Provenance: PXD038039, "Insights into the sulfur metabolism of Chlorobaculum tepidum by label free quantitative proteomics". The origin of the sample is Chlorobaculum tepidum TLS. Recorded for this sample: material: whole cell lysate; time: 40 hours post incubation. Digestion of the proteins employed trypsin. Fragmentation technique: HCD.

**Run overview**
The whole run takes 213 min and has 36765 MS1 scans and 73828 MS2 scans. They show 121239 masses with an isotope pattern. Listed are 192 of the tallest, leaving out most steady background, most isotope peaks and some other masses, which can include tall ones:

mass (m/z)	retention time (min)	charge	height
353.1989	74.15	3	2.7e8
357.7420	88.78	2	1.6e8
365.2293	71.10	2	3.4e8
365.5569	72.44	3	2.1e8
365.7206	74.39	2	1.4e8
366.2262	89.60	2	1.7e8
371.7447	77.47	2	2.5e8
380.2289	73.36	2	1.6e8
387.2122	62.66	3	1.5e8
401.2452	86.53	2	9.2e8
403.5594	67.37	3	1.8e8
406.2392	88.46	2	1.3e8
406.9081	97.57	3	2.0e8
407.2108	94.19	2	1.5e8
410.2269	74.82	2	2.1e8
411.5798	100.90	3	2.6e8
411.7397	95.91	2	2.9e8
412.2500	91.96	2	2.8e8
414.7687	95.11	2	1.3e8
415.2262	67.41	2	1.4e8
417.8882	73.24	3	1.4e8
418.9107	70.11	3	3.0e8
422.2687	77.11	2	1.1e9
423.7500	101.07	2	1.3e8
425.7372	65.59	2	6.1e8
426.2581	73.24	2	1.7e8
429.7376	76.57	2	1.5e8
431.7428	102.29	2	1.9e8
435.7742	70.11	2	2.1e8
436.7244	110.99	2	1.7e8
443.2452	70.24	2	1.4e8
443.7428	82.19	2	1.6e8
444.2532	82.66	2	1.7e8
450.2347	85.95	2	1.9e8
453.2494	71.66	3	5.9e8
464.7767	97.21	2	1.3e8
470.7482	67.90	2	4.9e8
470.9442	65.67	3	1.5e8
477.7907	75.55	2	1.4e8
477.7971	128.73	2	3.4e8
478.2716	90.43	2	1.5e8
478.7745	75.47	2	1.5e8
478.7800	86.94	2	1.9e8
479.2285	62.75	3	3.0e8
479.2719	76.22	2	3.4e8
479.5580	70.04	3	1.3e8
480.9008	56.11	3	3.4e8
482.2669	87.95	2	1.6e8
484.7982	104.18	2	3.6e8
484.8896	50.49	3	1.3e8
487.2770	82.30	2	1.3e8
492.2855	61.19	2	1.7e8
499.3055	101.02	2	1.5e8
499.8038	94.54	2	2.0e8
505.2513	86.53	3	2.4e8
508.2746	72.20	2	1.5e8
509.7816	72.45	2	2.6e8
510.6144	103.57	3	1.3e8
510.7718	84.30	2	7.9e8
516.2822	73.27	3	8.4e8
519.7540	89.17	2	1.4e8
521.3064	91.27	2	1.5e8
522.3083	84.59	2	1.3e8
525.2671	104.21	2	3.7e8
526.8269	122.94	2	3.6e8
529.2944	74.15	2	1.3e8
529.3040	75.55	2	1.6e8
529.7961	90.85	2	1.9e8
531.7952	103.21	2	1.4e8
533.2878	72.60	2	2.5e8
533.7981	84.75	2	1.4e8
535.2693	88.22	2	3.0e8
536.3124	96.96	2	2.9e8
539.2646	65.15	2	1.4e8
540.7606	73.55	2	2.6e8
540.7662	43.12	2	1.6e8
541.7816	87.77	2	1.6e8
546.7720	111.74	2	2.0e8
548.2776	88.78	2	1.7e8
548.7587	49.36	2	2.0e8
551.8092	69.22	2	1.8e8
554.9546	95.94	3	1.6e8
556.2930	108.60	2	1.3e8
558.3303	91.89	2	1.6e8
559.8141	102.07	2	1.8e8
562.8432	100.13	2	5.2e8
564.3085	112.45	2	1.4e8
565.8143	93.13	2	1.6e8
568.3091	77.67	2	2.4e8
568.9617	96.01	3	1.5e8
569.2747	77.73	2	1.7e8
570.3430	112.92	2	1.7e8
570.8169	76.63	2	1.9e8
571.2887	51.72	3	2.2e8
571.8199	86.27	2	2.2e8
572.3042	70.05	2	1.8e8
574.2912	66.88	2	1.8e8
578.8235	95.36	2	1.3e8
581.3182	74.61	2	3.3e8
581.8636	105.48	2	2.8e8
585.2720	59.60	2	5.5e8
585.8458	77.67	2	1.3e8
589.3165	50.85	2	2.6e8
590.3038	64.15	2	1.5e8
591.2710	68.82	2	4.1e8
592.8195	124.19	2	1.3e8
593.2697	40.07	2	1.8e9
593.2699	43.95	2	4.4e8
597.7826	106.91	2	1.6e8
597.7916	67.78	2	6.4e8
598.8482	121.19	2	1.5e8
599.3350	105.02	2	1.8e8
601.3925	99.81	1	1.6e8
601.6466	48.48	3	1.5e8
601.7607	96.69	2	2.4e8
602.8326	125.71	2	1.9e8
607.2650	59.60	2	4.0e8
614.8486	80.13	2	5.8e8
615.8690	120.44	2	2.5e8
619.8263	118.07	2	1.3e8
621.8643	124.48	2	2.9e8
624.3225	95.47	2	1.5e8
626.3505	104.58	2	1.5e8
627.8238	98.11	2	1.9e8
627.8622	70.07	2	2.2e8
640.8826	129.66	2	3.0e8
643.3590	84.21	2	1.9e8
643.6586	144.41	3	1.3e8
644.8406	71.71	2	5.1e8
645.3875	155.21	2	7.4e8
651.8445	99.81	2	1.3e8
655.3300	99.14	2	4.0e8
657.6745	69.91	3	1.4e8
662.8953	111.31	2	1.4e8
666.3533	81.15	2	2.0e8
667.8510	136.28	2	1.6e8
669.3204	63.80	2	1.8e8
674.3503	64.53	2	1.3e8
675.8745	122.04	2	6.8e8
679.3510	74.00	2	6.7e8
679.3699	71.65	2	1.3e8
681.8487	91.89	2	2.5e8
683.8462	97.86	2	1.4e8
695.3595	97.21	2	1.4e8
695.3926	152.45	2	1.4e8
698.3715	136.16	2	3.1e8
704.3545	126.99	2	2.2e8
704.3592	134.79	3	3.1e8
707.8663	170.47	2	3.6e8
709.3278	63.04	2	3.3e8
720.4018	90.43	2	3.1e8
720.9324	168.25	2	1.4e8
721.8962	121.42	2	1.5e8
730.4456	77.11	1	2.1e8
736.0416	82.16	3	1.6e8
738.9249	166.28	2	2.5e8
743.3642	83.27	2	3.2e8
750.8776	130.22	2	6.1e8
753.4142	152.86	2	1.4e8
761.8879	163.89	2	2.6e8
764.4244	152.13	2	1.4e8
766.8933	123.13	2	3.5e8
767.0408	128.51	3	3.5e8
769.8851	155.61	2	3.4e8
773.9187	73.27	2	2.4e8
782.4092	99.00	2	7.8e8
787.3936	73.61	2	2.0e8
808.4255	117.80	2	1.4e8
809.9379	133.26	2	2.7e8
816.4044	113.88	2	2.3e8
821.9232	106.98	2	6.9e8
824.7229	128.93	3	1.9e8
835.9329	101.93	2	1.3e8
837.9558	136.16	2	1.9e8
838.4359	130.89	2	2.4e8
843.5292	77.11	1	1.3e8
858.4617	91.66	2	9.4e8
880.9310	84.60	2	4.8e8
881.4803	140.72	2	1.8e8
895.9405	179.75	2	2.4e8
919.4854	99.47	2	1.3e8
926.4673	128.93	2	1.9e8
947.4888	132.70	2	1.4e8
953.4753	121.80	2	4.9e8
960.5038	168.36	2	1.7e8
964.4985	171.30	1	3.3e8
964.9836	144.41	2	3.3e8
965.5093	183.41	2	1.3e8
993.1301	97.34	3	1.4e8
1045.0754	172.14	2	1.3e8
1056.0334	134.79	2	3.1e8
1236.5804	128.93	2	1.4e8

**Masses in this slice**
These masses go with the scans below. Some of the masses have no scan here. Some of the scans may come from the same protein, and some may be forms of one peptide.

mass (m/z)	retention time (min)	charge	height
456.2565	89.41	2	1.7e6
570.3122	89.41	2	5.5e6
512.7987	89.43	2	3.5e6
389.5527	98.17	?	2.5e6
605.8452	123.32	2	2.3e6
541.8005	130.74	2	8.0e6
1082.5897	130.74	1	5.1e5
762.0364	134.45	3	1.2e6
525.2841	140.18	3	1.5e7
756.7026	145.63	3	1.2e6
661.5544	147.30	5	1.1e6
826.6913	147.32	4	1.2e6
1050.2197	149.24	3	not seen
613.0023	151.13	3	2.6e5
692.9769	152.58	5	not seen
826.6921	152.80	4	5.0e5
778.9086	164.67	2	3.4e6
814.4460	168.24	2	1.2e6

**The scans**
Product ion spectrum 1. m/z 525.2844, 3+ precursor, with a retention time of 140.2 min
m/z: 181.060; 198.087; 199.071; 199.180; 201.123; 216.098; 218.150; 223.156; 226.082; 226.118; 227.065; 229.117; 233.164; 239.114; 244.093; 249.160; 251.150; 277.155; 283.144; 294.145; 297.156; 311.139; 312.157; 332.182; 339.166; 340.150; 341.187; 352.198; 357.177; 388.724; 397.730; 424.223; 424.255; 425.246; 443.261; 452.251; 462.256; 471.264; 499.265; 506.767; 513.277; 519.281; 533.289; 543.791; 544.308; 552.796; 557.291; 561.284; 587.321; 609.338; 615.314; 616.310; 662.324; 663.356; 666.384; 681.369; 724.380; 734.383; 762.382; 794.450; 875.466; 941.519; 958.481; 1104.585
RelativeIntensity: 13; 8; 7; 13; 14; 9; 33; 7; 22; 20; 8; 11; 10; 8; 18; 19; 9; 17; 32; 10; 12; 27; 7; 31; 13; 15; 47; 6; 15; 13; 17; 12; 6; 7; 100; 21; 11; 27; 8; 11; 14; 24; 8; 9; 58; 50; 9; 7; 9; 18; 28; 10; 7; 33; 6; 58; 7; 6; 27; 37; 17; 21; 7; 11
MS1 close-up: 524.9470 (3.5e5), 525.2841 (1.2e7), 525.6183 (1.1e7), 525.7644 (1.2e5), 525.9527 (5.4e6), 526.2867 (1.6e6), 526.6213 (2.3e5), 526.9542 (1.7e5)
Fragment matches: 218.150 = y2 +AK; 443.261 = y4 +PQ; 544.308 = y5 +T; 681.369 = y6 +H; 341.187 = y6^2+; 794.450 = y7 +L; 397.730 = y7^2+; 941.519 = y8 +F; 471.264 = y8^2+; 1104.585 = y9 +Y; 552.796 = y9^2+; 609.338 = y10^2+ +L; 244.093 = b2 +QD; 357.177 = b3 +L; 201.123 = y2-17; 663.356 = y6-18; 332.182 = y6-18^2+; 388.724 = y7-18^2+; 462.256 = y8-18^2+; 543.791 = y9-18^2+; 226.082 = b2-18; 227.065 = b2-17; 339.166 = b3-18; 340.150 = b3-17; 452.251 = b4-18; 615.314 = b5-18; 762.382 = b6-18; 875.466 = b7-18; 506.767 = b8-18^2+; 557.291 = b9-18^2+; 216.098 = a2; 519.281 = prec-18^3+; 223.156 = int LH-28; 226.118 = int PQ; 229.117 = int DL; 239.114 = int HT; 249.160 = int LY-28; 251.150 = int LH; 277.155 = int LY; 283.144 = int YF-28; 297.156 = int PQA; 311.139 = int YF; 352.198 = int LHT; 424.223 = int LYF; 499.265 = int FLHT; 561.284 = int YFLH
Peptide call: QDLLYFLHTPQAK
Certainty: 99%

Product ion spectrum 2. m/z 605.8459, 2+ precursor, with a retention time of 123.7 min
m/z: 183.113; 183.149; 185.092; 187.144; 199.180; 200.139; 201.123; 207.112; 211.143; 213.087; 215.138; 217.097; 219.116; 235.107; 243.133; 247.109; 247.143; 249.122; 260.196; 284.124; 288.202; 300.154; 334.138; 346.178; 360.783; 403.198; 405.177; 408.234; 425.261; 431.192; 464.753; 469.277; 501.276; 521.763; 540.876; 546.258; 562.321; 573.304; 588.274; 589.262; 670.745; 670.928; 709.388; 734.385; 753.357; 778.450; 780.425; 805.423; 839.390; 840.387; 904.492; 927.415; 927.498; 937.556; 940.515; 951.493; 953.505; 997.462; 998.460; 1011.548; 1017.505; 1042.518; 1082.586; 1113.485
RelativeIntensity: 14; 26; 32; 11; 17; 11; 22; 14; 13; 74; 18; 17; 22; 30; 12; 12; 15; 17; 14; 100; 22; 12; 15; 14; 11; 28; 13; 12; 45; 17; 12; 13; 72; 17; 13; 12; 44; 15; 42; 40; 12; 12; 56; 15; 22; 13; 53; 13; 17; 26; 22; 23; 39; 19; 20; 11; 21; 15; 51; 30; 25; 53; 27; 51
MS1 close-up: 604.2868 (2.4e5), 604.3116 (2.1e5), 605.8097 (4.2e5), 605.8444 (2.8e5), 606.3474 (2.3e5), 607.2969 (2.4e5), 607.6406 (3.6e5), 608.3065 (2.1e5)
Fragment matches: 260.196 = y2 +LK; 940.515 = y8; 1011.548 = y9 +A; 1082.586 = y10 +A; 200.139 = b2 +KA; 951.493 = b9; 183.113 = b2-17
Peptide call: KAAYAIDAFLK
Certainty: 90%

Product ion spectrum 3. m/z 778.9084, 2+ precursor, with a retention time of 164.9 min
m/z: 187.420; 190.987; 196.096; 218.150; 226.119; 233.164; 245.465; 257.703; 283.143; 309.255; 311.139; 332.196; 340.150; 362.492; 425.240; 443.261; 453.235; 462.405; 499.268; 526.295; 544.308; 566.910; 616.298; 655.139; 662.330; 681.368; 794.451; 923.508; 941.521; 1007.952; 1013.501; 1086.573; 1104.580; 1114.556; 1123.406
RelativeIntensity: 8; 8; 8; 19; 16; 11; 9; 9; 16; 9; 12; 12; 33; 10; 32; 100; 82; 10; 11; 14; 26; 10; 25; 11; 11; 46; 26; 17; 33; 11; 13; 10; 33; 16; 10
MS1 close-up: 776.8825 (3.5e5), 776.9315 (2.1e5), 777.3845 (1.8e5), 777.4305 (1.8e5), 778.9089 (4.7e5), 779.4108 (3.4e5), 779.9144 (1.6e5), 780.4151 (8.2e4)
Against scan 1, this peptide measures about 17.03 Da lighter. Recurring here: that scan's y2, y4, y5, y6, y7, y8 and y9. Shifted by that mass: scan 1's b3 to 340.150.
Fragment matches: 218.150 = y2 +AK; 443.261 = y4 +PQ; 544.308 = y5 +T; 681.368 = y6 +H; 794.451 = y7 +L; 941.521 = y8 +F; 1104.580 = y9 +Y; 340.150 = b3 +[-17.0265]-QDL; 453.235 = b4 +L; 616.298 = b5 +Y; 1013.501 = b8 +FLH; 1114.556 = b9 +T; 526.295 = y5-18; 923.508 = y8-18; 1086.573 = y9-18; 425.240 = a4; 226.119 = int PQ; 283.143 = int YF-28; 311.139 = int YF; 499.268 = int FLHT
Peptide call: [-17.0265]-QDLLYFLHTPQAK
Certainty: 99%

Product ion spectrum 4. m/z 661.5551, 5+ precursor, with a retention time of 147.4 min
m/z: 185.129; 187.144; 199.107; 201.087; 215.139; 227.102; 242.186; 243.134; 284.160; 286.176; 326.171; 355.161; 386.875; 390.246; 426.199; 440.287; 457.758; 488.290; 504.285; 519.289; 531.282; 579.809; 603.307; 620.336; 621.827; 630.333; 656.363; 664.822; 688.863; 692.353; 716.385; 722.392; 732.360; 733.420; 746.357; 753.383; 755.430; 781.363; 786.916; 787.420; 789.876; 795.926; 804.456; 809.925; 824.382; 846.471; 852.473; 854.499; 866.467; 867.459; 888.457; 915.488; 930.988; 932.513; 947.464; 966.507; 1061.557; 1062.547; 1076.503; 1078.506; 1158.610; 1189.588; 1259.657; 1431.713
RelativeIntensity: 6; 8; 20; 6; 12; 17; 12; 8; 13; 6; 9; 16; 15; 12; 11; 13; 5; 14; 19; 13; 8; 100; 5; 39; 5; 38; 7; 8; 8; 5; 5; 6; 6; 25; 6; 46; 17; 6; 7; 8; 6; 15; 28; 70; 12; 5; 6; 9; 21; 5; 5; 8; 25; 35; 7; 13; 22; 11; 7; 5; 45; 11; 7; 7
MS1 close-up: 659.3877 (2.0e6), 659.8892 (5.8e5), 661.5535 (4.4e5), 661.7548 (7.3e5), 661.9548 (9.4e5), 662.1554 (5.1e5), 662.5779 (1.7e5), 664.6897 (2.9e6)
Fragment matches: 390.246 = y3 +SKR; 519.289 = y4 +E; 620.336 = y5 +T; 733.420 = y6 +I; 804.456 = y7 +A; 932.513 = y8 +Q; 1061.557 = y9 +E; 531.282 = y9^2+; 1158.610 = y10 +P; 579.809 = y10^2+; 386.875 = y10^3+; 1259.657 = y11 +T; 630.333 = y11^2+; 722.392 = y13^2+ +AL; 786.916 = y14^2+ +E; 656.363 = b6; 755.430 = b7 +V; 854.499 = b8 +V; 688.863 = b13^2+; 753.383 = b14^2+ +E; 809.925 = b15^2+ +L; 866.467 = b16^2+ +L; 930.988 = b17^2+ +E; 966.507 = b18^2+ +A; 603.307 = y5-17; 915.488 = y8-17; 457.758 = y8-18^2+; 284.160 = b3-18; 185.129 = int AL; 187.144 = int LT-28; 199.107 = int TP; 201.087 = int EA; 215.139 = int LT; 227.102 = int PE; 242.186 = int IK; 243.134 = int EL; 286.176 = int ALT; 326.171 = int PEV; 355.161 = int PEQ; 426.199 = int PEQA; 787.420 = y14^2+ isotope
Peptide call: TSIKPEVVVGNHDELLEALTPEQAITESKR
Certainty: 99%

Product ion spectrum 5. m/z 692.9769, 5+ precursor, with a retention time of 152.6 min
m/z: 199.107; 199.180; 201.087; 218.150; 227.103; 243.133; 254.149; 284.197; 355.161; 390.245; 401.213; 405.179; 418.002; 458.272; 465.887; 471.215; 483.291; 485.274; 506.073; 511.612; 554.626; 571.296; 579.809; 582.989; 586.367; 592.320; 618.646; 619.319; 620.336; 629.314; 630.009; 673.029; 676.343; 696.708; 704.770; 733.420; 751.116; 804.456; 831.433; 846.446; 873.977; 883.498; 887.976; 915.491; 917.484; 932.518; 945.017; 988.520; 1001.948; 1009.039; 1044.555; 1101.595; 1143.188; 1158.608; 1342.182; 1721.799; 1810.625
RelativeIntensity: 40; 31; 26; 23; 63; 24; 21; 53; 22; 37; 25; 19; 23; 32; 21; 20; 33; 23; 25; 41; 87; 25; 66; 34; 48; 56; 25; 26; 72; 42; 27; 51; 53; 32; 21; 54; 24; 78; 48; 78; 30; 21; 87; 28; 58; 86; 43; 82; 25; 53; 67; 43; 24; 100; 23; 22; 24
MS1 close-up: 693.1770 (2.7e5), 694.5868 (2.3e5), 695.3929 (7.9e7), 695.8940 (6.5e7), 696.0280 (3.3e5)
Fragment matches: 390.245 = y3 +SKR; 620.336 = y5 +TE; 733.420 = y6 +I; 804.456 = y7 +A; 932.518 = y8 +Q; 1158.608 = y10 +PE; 579.809 = y10^2+; 458.272 = b4; 586.367 = b5 +K; 511.612 = b14^3+; 831.433 = b15^2+ +E; 554.626 = b15^3+; 887.976 = b16^2+ +L; 592.320 = b16^3+; 630.009 = b17^3+ +L; 1009.039 = b18^2+ +E; 673.029 = b18^3+; 1044.555 = b19^2+ +A; 696.708 = b19^3+; 915.491 = y8-17; 571.296 = y10-17^2+; 199.107 = int TP; 201.087 = int EA; 227.103 = int PE; 243.133 = int EL; 355.161 = int PEQ
Peptide call: RTSIKPEVVVGNHDELLEALTPEQAITESKR as its M+1 isotope
Certainty: 90%

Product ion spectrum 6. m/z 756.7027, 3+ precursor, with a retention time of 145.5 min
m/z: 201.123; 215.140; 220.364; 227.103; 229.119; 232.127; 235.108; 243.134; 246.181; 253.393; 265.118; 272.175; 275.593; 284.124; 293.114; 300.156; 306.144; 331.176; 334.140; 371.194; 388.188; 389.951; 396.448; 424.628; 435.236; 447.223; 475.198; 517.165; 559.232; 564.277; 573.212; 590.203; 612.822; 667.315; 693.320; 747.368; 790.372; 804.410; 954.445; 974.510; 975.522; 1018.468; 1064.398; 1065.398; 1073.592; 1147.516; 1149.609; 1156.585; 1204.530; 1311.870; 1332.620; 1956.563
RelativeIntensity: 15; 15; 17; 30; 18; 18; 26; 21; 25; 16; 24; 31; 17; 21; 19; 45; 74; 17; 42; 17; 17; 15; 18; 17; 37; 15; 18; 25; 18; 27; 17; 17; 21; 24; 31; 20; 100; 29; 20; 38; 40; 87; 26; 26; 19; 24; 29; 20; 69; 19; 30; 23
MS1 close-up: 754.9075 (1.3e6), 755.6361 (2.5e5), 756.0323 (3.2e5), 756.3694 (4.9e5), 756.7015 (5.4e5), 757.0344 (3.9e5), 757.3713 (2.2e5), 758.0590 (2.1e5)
Fragment matches: 435.236 = y3 +PYR; 564.277 = y4 +E; 693.320 = y5 +E; 790.372 = y6 +P; 1018.468 = y8 +PM; 1147.516 = y9 +E; 1204.530 = y10 +G; 1332.620 = y11 +K; 306.144 = b3 +AAY; 284.124 = int GEP; 300.156 = int AID; 334.140 = int DAF; 371.194 = int AIDA; 447.223 = int IDAF
Peptide call: AAYAIDAFLKGEPMPEEPYR
Certainty: 90%

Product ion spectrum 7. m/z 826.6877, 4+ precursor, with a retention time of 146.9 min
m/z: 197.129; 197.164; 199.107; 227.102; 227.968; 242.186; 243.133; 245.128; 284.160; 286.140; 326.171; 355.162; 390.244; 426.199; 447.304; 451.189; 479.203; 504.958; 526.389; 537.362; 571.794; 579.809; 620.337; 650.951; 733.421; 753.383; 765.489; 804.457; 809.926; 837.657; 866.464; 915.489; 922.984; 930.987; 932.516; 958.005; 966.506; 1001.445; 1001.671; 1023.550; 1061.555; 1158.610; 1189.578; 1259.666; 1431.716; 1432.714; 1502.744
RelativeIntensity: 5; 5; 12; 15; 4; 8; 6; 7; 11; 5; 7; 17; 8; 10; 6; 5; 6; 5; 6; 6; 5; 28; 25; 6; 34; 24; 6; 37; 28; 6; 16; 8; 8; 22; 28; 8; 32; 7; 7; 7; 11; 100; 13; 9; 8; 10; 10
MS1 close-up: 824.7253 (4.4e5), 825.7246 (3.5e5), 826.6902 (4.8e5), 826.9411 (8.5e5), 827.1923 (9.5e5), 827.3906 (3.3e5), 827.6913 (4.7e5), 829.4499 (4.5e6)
The same neutral mass as scan 4, at another charge. The peaks in common include that scan's y5, y6, y7, y8, y9, y10, y10^2+ and y11.
Fragment matches: 390.244 = y3 +SKR; 620.337 = y5 +TE; 733.421 = y6 +I; 804.457 = y7 +A; 932.516 = y8 +Q; 1061.555 = y9 +E; 1158.610 = y10 +P; 579.809 = y10^2+; 1259.666 = y11 +T; 753.383 = b14^2+; 809.926 = b15^2+ +L; 866.464 = b16^2+ +L; 930.987 = b17^2+ +E; 966.506 = b18^2+ +A; 915.489 = y8-17; 284.160 = b3-18; 199.107 = int TP; 227.102 = int PE; 242.186 = int IK; 243.133 = int EL; 326.171 = int PEV; 355.162 = int PEQ; 426.199 = int PEQA
Peptide call: TSIKPEVVVGNHDELLEALTPEQAITESKR
Certainty: 90%

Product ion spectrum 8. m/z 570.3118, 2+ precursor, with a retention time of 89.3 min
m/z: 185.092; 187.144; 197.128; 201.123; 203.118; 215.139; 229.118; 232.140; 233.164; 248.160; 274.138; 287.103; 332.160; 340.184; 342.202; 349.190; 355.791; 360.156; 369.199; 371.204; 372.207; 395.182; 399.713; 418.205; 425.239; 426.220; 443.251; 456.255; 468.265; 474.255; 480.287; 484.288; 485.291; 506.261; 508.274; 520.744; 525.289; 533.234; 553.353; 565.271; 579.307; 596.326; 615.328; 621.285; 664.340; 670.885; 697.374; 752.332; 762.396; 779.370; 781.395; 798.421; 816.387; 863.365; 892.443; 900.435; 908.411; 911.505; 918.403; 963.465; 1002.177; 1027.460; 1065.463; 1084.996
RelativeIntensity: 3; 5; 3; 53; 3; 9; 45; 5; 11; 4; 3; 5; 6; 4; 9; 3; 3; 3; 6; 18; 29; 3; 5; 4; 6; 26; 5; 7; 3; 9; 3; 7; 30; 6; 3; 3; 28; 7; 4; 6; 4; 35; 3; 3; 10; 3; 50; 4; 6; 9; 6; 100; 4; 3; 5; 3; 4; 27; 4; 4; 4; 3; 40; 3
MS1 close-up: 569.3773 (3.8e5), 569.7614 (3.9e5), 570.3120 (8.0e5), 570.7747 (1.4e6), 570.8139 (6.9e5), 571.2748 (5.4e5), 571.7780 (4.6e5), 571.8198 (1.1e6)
Fragment matches: 232.140 = y2 +GR; 369.199 = y3 +H; 426.220 = y4 +G; 525.289 = y5 +V; 596.326 = y6 +A; 697.374 = y7 +T; 349.190 = y7^2+; 798.421 = y8 +T; 399.713 = y8^2+; 911.505 = y9 +I; 456.255 = y9^2+; 229.118 = b2 +DL; 342.202 = b3 +I; 443.251 = b4 +T; 340.184 = y7-18^2+; 781.395 = y8-17; 425.239 = b4-18; 474.255 = b10-18^2+; 201.123 = a2; 187.144 = int IT-28; 197.128 = int IT-18; 215.139 = int IT; 274.138 = int TTA
Peptide call: DLITTAVGHGR
Certainty: 99%

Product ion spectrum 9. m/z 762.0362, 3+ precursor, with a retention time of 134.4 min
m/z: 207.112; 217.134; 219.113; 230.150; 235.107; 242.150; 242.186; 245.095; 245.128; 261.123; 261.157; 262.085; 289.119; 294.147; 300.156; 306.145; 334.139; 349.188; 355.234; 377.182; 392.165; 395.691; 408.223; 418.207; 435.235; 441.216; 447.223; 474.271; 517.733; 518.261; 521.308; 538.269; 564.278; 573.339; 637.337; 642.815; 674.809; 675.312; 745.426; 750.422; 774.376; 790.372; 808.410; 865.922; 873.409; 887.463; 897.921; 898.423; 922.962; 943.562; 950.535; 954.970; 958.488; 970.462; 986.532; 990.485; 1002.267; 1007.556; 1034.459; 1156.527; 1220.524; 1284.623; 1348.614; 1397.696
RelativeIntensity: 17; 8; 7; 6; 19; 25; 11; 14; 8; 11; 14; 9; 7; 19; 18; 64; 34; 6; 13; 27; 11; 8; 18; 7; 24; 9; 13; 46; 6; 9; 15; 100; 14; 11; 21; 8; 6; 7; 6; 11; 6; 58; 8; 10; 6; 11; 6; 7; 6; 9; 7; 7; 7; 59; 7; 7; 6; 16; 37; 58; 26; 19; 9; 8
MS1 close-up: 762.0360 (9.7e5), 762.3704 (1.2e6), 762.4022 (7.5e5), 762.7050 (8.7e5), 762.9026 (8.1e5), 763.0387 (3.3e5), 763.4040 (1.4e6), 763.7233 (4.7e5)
Against scan 6, the neutral mass is about 16.00 Da heavier. Shared peaks include that scan's b3, y3, y4 and y6. Moved by the same mass: that scan's y8 to 1034.459, y10 to 1220.524, y11 to 1348.614.
Fragment matches: 435.235 = y3 +PYR; 564.278 = y4 +E; 790.372 = y6 +PE; 395.691 = y6^2+; 1034.459 = y8 +PM[+15.9949]; 517.733 = y8^2+; 1220.524 = y10 +GE; 1348.614 = y11 +K; 674.809 = y11^2+; 897.921 = y15^2+; 306.145 = b3 +AAY; 377.182 = b4 +A; 418.207 = y3-17; 675.312 = y5-18; 873.409 = y7-64; 970.462 = y8-64; 1156.527 = y10-64; 1284.623 = y11-64; 642.815 = y11-64^2+; 1397.696 = y12-64; 865.922 = y15-64^2+; 349.188 = a4; 300.156 = int AID; 334.139 = int DAF; 447.223 = int IDAF; 898.423 = y15^2+ isotope
Peptide call: AAYAIDAFLKGEPM[+15.9949]PEEPYR
Certainty: 90%
Further peaks fit a co-eluting peptide: VGVNM[+15.9949]GSLIVPFM[+15.9949]K, charge 2, m/z 762.40; its peaks: 294.147 = y2; 441.216 = y3; 538.269 = y4; 637.337 = y5; 750.422 = y6; 774.376 = b8; 887.463 = b9; 950.535 = y8; 986.532 = b10; 1007.556 = y9

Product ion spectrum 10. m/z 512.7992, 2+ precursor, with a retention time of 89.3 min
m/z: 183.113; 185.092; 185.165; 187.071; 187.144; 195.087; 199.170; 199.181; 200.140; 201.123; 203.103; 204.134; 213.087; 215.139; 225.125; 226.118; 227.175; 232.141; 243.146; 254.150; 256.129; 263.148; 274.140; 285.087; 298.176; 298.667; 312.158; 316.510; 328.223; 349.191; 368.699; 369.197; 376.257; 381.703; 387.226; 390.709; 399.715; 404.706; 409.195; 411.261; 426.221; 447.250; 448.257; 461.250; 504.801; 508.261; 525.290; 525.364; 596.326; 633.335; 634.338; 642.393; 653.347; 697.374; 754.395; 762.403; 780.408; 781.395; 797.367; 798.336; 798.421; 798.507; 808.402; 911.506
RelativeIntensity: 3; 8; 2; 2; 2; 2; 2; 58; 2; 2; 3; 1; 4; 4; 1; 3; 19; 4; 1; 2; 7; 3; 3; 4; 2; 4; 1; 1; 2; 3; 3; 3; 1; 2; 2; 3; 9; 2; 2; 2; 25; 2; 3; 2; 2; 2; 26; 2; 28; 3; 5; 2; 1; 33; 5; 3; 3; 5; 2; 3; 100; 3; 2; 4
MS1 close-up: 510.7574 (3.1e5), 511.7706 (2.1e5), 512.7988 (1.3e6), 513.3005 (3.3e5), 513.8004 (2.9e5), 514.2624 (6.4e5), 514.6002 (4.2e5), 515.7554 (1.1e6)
Against scan 8, this peptide measures about 115.03 Da lighter. The two peak together, so the shorter may have broken off the longer in the ion source. Shared peaks include scan 8's y4, y5, y6, y7, y7^2+, y8, y8^2+ and y9. Moved by the same mass: scan 8's b3 to 227.175 (b2 here), b4 to 328.223 (b3 here).
Fragment matches: 232.141 = y2 +GR; 369.197 = y3 +H; 426.221 = y4 +G; 525.290 = y5 +V; 263.148 = y5^2+; 596.326 = y6 +A; 298.667 = y6^2+; 697.374 = y7 +T; 349.191 = y7^2+; 798.421 = y8 +T; 399.715 = y8^2+; 911.506 = y9 +I; 227.175 = b2 +LI; 328.223 = b3 +T; 409.195 = y4-17; 508.261 = y5-17; 780.408 = y8-18; 781.395 = y8-17; 390.709 = y8-18^2+; 447.250 = y9-18^2+; 411.261 = b4-18; 199.181 = a2; 185.092 = int TT-18; 187.144 = int IT-28; 195.087 = int GH; 203.103 = int TT; 215.139 = int IT; 256.129 = int TTA-18; 274.140 = int TTA; 387.226 = int ITTA
Peptide call: LITTAVGHGR
Certainty: 99%

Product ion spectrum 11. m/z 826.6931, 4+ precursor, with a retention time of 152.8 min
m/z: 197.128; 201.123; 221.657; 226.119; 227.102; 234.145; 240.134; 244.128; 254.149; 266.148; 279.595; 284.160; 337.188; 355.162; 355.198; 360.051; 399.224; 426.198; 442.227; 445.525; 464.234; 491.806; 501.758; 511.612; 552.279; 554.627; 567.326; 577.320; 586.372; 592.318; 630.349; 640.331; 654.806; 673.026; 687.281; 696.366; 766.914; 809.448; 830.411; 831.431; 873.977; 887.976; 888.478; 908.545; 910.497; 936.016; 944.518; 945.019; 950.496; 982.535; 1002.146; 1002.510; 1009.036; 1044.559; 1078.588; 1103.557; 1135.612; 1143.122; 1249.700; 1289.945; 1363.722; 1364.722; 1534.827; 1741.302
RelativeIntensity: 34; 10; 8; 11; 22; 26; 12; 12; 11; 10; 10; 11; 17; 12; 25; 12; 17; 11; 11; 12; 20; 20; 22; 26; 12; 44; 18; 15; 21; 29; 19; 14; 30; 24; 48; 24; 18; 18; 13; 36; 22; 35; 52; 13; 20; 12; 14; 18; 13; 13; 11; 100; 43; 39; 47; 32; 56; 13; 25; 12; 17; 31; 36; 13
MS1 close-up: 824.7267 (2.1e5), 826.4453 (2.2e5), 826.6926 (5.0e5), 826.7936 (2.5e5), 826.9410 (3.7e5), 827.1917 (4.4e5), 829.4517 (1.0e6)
Fragment matches: 234.145 = y2 +SK; 464.234 = y4 +TE; 577.320 = y5 +I; 1002.510 = y9; 501.758 = y9^2+; 1103.557 = y10 +T; 552.279 = y10^2+; 586.372 = b5; 766.914 = b14^2+; 511.612 = b14^3+; 831.431 = b15^2+ +E; 554.627 = b15^3+; 887.976 = b16^2+ +L; 592.318 = b16^3+; 944.518 = b17^2+ +L; 1009.036 = b18^2+ +E; 673.026 = b18^3+; 1044.559 = b19^2+ +A; 630.349 = y6-18; 936.016 = b17-17^2+; 1143.122 = b21-17^2+; 201.123 = int SI; 227.102 = int PE; 337.188 = int KPE-18; 355.162 = int PEQ; 355.198 = int KPE; 426.198 = int PEQA; 442.227 = int EQAI; 640.331 = int PEQAIT; 888.478 = b16^2+ isotope; 945.019 = b17^2+ isotope
Peptide call: RTSIKPEVVVGNHDELLEALTPEQAITESK
Certainty: 90%

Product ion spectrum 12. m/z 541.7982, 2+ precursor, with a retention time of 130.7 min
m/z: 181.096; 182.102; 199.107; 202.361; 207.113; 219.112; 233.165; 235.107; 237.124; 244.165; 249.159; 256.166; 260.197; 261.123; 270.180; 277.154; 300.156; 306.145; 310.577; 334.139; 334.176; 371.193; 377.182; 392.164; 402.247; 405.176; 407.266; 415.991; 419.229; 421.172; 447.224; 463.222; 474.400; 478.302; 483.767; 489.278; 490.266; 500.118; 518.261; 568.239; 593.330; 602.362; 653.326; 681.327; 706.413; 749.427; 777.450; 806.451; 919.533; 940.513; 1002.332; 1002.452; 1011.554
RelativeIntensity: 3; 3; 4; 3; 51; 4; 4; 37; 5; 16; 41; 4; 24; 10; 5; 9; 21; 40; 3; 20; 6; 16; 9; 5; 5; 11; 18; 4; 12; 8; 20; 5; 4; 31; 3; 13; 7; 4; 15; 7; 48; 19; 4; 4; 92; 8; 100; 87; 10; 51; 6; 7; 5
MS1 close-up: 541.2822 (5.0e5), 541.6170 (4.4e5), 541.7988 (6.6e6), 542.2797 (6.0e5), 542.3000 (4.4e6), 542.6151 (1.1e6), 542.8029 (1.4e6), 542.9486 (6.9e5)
Compared with scan 2, the neutral mass is about 128.10 Da lighter. Recurring here: scan 2's y2, y8 and y9.
Fragment matches: 260.197 = y2 +LK; 407.266 = y3 +F; 478.302 = y4 +A; 593.330 = y5 +D; 706.413 = y6 +I; 777.450 = y7 +A; 940.513 = y8 +Y; 1011.554 = y9 +A; 306.145 = b3 +AAY; 377.182 = b4 +A; 490.266 = b5 +I; 207.113 = int AY-28; 219.112 = int AF; 235.107 = int AY; 300.156 = int AID; 334.139 = int DAF; 371.193 = int AIDA; 419.229 = int AYAI; 447.224 = int IDAF; 463.222 = int YAID
Peptide call: AAYAIDAFLK
Certainty: 99%
Further peaks fit a co-eluting peptide: YLGFLSGAVR, charge 2, m/z 541.80; its peaks: 277.154 = b2; 334.176 = b3; 402.247 = y4; 489.278 = y5; 602.362 = y6; 749.427 = y7; 806.451 = y8; 919.533 = y9

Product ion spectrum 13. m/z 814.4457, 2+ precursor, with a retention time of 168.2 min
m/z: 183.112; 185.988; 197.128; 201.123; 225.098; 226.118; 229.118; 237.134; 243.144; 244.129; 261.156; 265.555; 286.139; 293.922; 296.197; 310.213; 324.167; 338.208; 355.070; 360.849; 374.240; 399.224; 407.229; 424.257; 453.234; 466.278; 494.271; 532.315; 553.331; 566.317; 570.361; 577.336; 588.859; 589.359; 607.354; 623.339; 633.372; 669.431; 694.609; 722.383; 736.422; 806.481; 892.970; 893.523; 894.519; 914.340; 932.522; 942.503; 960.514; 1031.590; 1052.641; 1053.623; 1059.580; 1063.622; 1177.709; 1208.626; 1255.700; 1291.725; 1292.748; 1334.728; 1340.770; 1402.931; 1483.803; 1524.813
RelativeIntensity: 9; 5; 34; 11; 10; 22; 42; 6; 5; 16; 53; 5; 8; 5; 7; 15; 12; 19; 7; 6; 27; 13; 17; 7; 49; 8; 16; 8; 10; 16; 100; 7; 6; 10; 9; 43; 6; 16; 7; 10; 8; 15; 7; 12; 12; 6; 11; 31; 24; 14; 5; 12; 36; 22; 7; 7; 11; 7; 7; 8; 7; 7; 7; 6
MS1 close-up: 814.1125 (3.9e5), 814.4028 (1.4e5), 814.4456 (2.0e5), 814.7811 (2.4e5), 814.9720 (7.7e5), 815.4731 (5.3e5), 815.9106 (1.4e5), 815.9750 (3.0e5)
Fragment matches: no ion series assigned
Peptide call: not identified

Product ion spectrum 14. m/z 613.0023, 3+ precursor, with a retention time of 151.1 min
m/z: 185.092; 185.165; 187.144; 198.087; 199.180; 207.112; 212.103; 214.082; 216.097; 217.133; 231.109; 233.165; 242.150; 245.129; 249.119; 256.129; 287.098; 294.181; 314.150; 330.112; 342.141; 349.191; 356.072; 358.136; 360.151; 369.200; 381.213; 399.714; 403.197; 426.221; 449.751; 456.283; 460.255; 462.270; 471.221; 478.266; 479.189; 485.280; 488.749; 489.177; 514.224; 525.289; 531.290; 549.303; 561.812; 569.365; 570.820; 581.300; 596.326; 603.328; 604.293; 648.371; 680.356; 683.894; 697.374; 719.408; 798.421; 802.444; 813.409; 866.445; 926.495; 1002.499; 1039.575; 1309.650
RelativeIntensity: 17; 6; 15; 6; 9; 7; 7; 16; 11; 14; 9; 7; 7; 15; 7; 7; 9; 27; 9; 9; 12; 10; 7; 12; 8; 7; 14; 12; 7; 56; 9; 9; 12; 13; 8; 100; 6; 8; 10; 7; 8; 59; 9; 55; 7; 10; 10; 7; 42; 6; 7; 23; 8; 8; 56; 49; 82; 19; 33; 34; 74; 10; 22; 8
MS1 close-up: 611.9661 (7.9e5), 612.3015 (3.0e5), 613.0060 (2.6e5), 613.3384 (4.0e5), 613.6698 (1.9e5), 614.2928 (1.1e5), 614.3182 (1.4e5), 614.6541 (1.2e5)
Against scan 8, the neutral mass is about 697.38 Da heavier. Recurring here: that scan's y3, y4, y5, y6, y7, y7^2+, y8 and y8^2+. Moved by the same mass: scan 8's b2 to 926.495 (b10 here), b3 to 1039.575 (b11 here).
Fragment matches: 369.200 = y3 +HGR; 426.221 = y4 +G; 525.289 = y5 +V; 596.326 = y6 +A; 697.374 = y7 +T; 349.191 = y7^2+; 798.421 = y8 +T; 399.714 = y8^2+; 683.894 = y13^2+; 287.098 = b4; 358.136 = b5 +A; 471.221 = b6 +L; 813.409 = b9 +KVD; 926.495 = b10 +L; 1039.575 = b11 +I; 570.820 = b12^2+ +T; 581.300 = b7-18; 561.812 = b12-18^2+; 456.283 = int LKVD
Peptide call: GGGDALKVDLITTAVGHGR
Certainty: 99%

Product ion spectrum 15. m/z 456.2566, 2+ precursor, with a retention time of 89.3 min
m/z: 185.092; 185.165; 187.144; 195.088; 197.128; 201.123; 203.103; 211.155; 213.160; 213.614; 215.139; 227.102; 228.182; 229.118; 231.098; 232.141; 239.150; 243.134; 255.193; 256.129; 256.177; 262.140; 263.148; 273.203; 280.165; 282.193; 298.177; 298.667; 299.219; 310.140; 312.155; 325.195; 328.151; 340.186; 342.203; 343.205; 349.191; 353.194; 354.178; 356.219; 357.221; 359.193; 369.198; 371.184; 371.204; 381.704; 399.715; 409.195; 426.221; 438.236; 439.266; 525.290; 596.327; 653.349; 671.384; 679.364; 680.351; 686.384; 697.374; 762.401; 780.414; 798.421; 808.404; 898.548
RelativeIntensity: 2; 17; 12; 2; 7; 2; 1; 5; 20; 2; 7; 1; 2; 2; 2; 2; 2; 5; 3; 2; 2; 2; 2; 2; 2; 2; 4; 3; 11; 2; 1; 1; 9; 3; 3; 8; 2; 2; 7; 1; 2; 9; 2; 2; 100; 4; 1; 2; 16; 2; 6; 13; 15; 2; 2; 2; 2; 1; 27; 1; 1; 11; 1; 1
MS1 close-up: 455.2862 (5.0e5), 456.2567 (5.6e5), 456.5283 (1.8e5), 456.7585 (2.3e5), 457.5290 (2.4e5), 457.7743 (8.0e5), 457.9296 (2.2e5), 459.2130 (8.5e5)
Relative to scan 10, this peptide measures about 113.09 Da lighter. The two peak together, so the shorter may have broken off the longer in the ion source. Shared peaks include that scan's y5, y5^2+, y6, y6^2+, y7, y7^2+, y8 and y8^2+. Moved by the same mass: that scan's b3 to 215.139 (b2 here).
Fragment matches: 232.141 = y2 +GR; 369.198 = y3 +H; 426.221 = y4 +G; 213.614 = y4^2+; 525.290 = y5 +V; 263.148 = y5^2+; 596.327 = y6 +A; 298.667 = y6^2+; 697.374 = y7 +T; 349.191 = y7^2+; 798.421 = y8 +T; 399.715 = y8^2+; 215.139 = b2 +IT; 409.195 = y4-17; 679.364 = y7-18; 680.351 = y7-17; 340.186 = y7-18^2+; 780.414 = y8-18; 197.128 = b2-18; 298.177 = b3-18; 187.144 = a2
Peptide call: ITTAVGHGR
Certainty: 99%

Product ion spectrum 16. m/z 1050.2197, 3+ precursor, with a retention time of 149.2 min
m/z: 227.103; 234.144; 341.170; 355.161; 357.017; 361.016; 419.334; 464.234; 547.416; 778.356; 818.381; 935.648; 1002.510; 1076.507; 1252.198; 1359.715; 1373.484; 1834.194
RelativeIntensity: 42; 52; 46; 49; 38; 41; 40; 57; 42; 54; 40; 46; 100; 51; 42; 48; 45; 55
Fragment matches: 234.144 = y2 +SK; 464.234 = y4 +TE; 1002.510 = y9; 1359.715 = y25^2+; 355.161 = int PEQ
Peptide call: TSIKPEVVVGNHDELLEALTPEQAITESK as its M+1 isotope
Certainty: 60%

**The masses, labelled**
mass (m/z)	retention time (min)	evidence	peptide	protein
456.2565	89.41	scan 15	ITTAVGHGR	Iron-sulfur cluster-binding protein, gltD family (Q8KAB6)
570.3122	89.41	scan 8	DLITTAVGHGR	Iron-sulfur cluster-binding protein, gltD family (Q8KAB6)
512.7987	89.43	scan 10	LITTAVGHGR	Iron-sulfur cluster-binding protein, gltD family (Q8KAB6)
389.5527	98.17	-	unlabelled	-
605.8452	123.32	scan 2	KAAYAIDAFLK	Iron-sulfur cluster-binding protein, gltD family (Q8KAB6)
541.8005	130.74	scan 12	AAYAIDAFLK	Iron-sulfur cluster-binding protein, gltD family (Q8KAB6)
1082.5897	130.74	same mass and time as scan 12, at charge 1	AAYAIDAFLK	Iron-sulfur cluster-binding protein, gltD family (Q8KAB6)
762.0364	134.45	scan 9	AAYAIDAFLKGEPM[+15.9949]PEEPYR	Iron-sulfur cluster-binding protein, gltD family (Q8KAB6)
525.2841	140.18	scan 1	QDLLYFLHTPQAK	Iron-sulfur cluster-binding protein, gltD family (Q8KAB6)
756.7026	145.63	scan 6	AAYAIDAFLKGEPMPEEPYR	Iron-sulfur cluster-binding protein, gltD family (Q8KAB6)
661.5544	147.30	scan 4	TSIKPEVVVGNHDELLEALTPEQAITESKR	Iron-sulfur cluster-binding protein, gltD family (Q8KAB6)
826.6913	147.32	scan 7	TSIKPEVVVGNHDELLEALTPEQAITESKR	Iron-sulfur cluster-binding protein, gltD family (Q8KAB6)
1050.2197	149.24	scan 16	TSIKPEVVVGNHDELLEALTPEQAITESK as its M+1 isotope (uncertain)	Iron-sulfur cluster-binding protein, gltD family (Q8KAB6), if the peptide is right
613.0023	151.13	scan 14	GGGDALKVDLITTAVGHGR	Iron-sulfur cluster-binding protein, gltD family (Q8KAB6)
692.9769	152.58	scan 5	RTSIKPEVVVGNHDELLEALTPEQAITESKR as its M+1 isotope	Iron-sulfur cluster-binding protein, gltD family (Q8KAB6)
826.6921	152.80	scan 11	RTSIKPEVVVGNHDELLEALTPEQAITESK	Iron-sulfur cluster-binding protein, gltD family (Q8KAB6)
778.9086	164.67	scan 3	[-17.0265]-QDLLYFLHTPQAK	Iron-sulfur cluster-binding protein, gltD family (Q8KAB6)
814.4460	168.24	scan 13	unlabelled	-

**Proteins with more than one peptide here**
- Scans 1, 2, 3, 4, 5, 6, 7, 8, 9, 10, 11, 12, 14 and 15: 11 peptides of Iron-sulfur cluster-binding protein, gltD family (CT2247, Q8KAB6). These scans cover residues 423-462 and 470-513 of its 577 residues. Scan 16 may belong here too.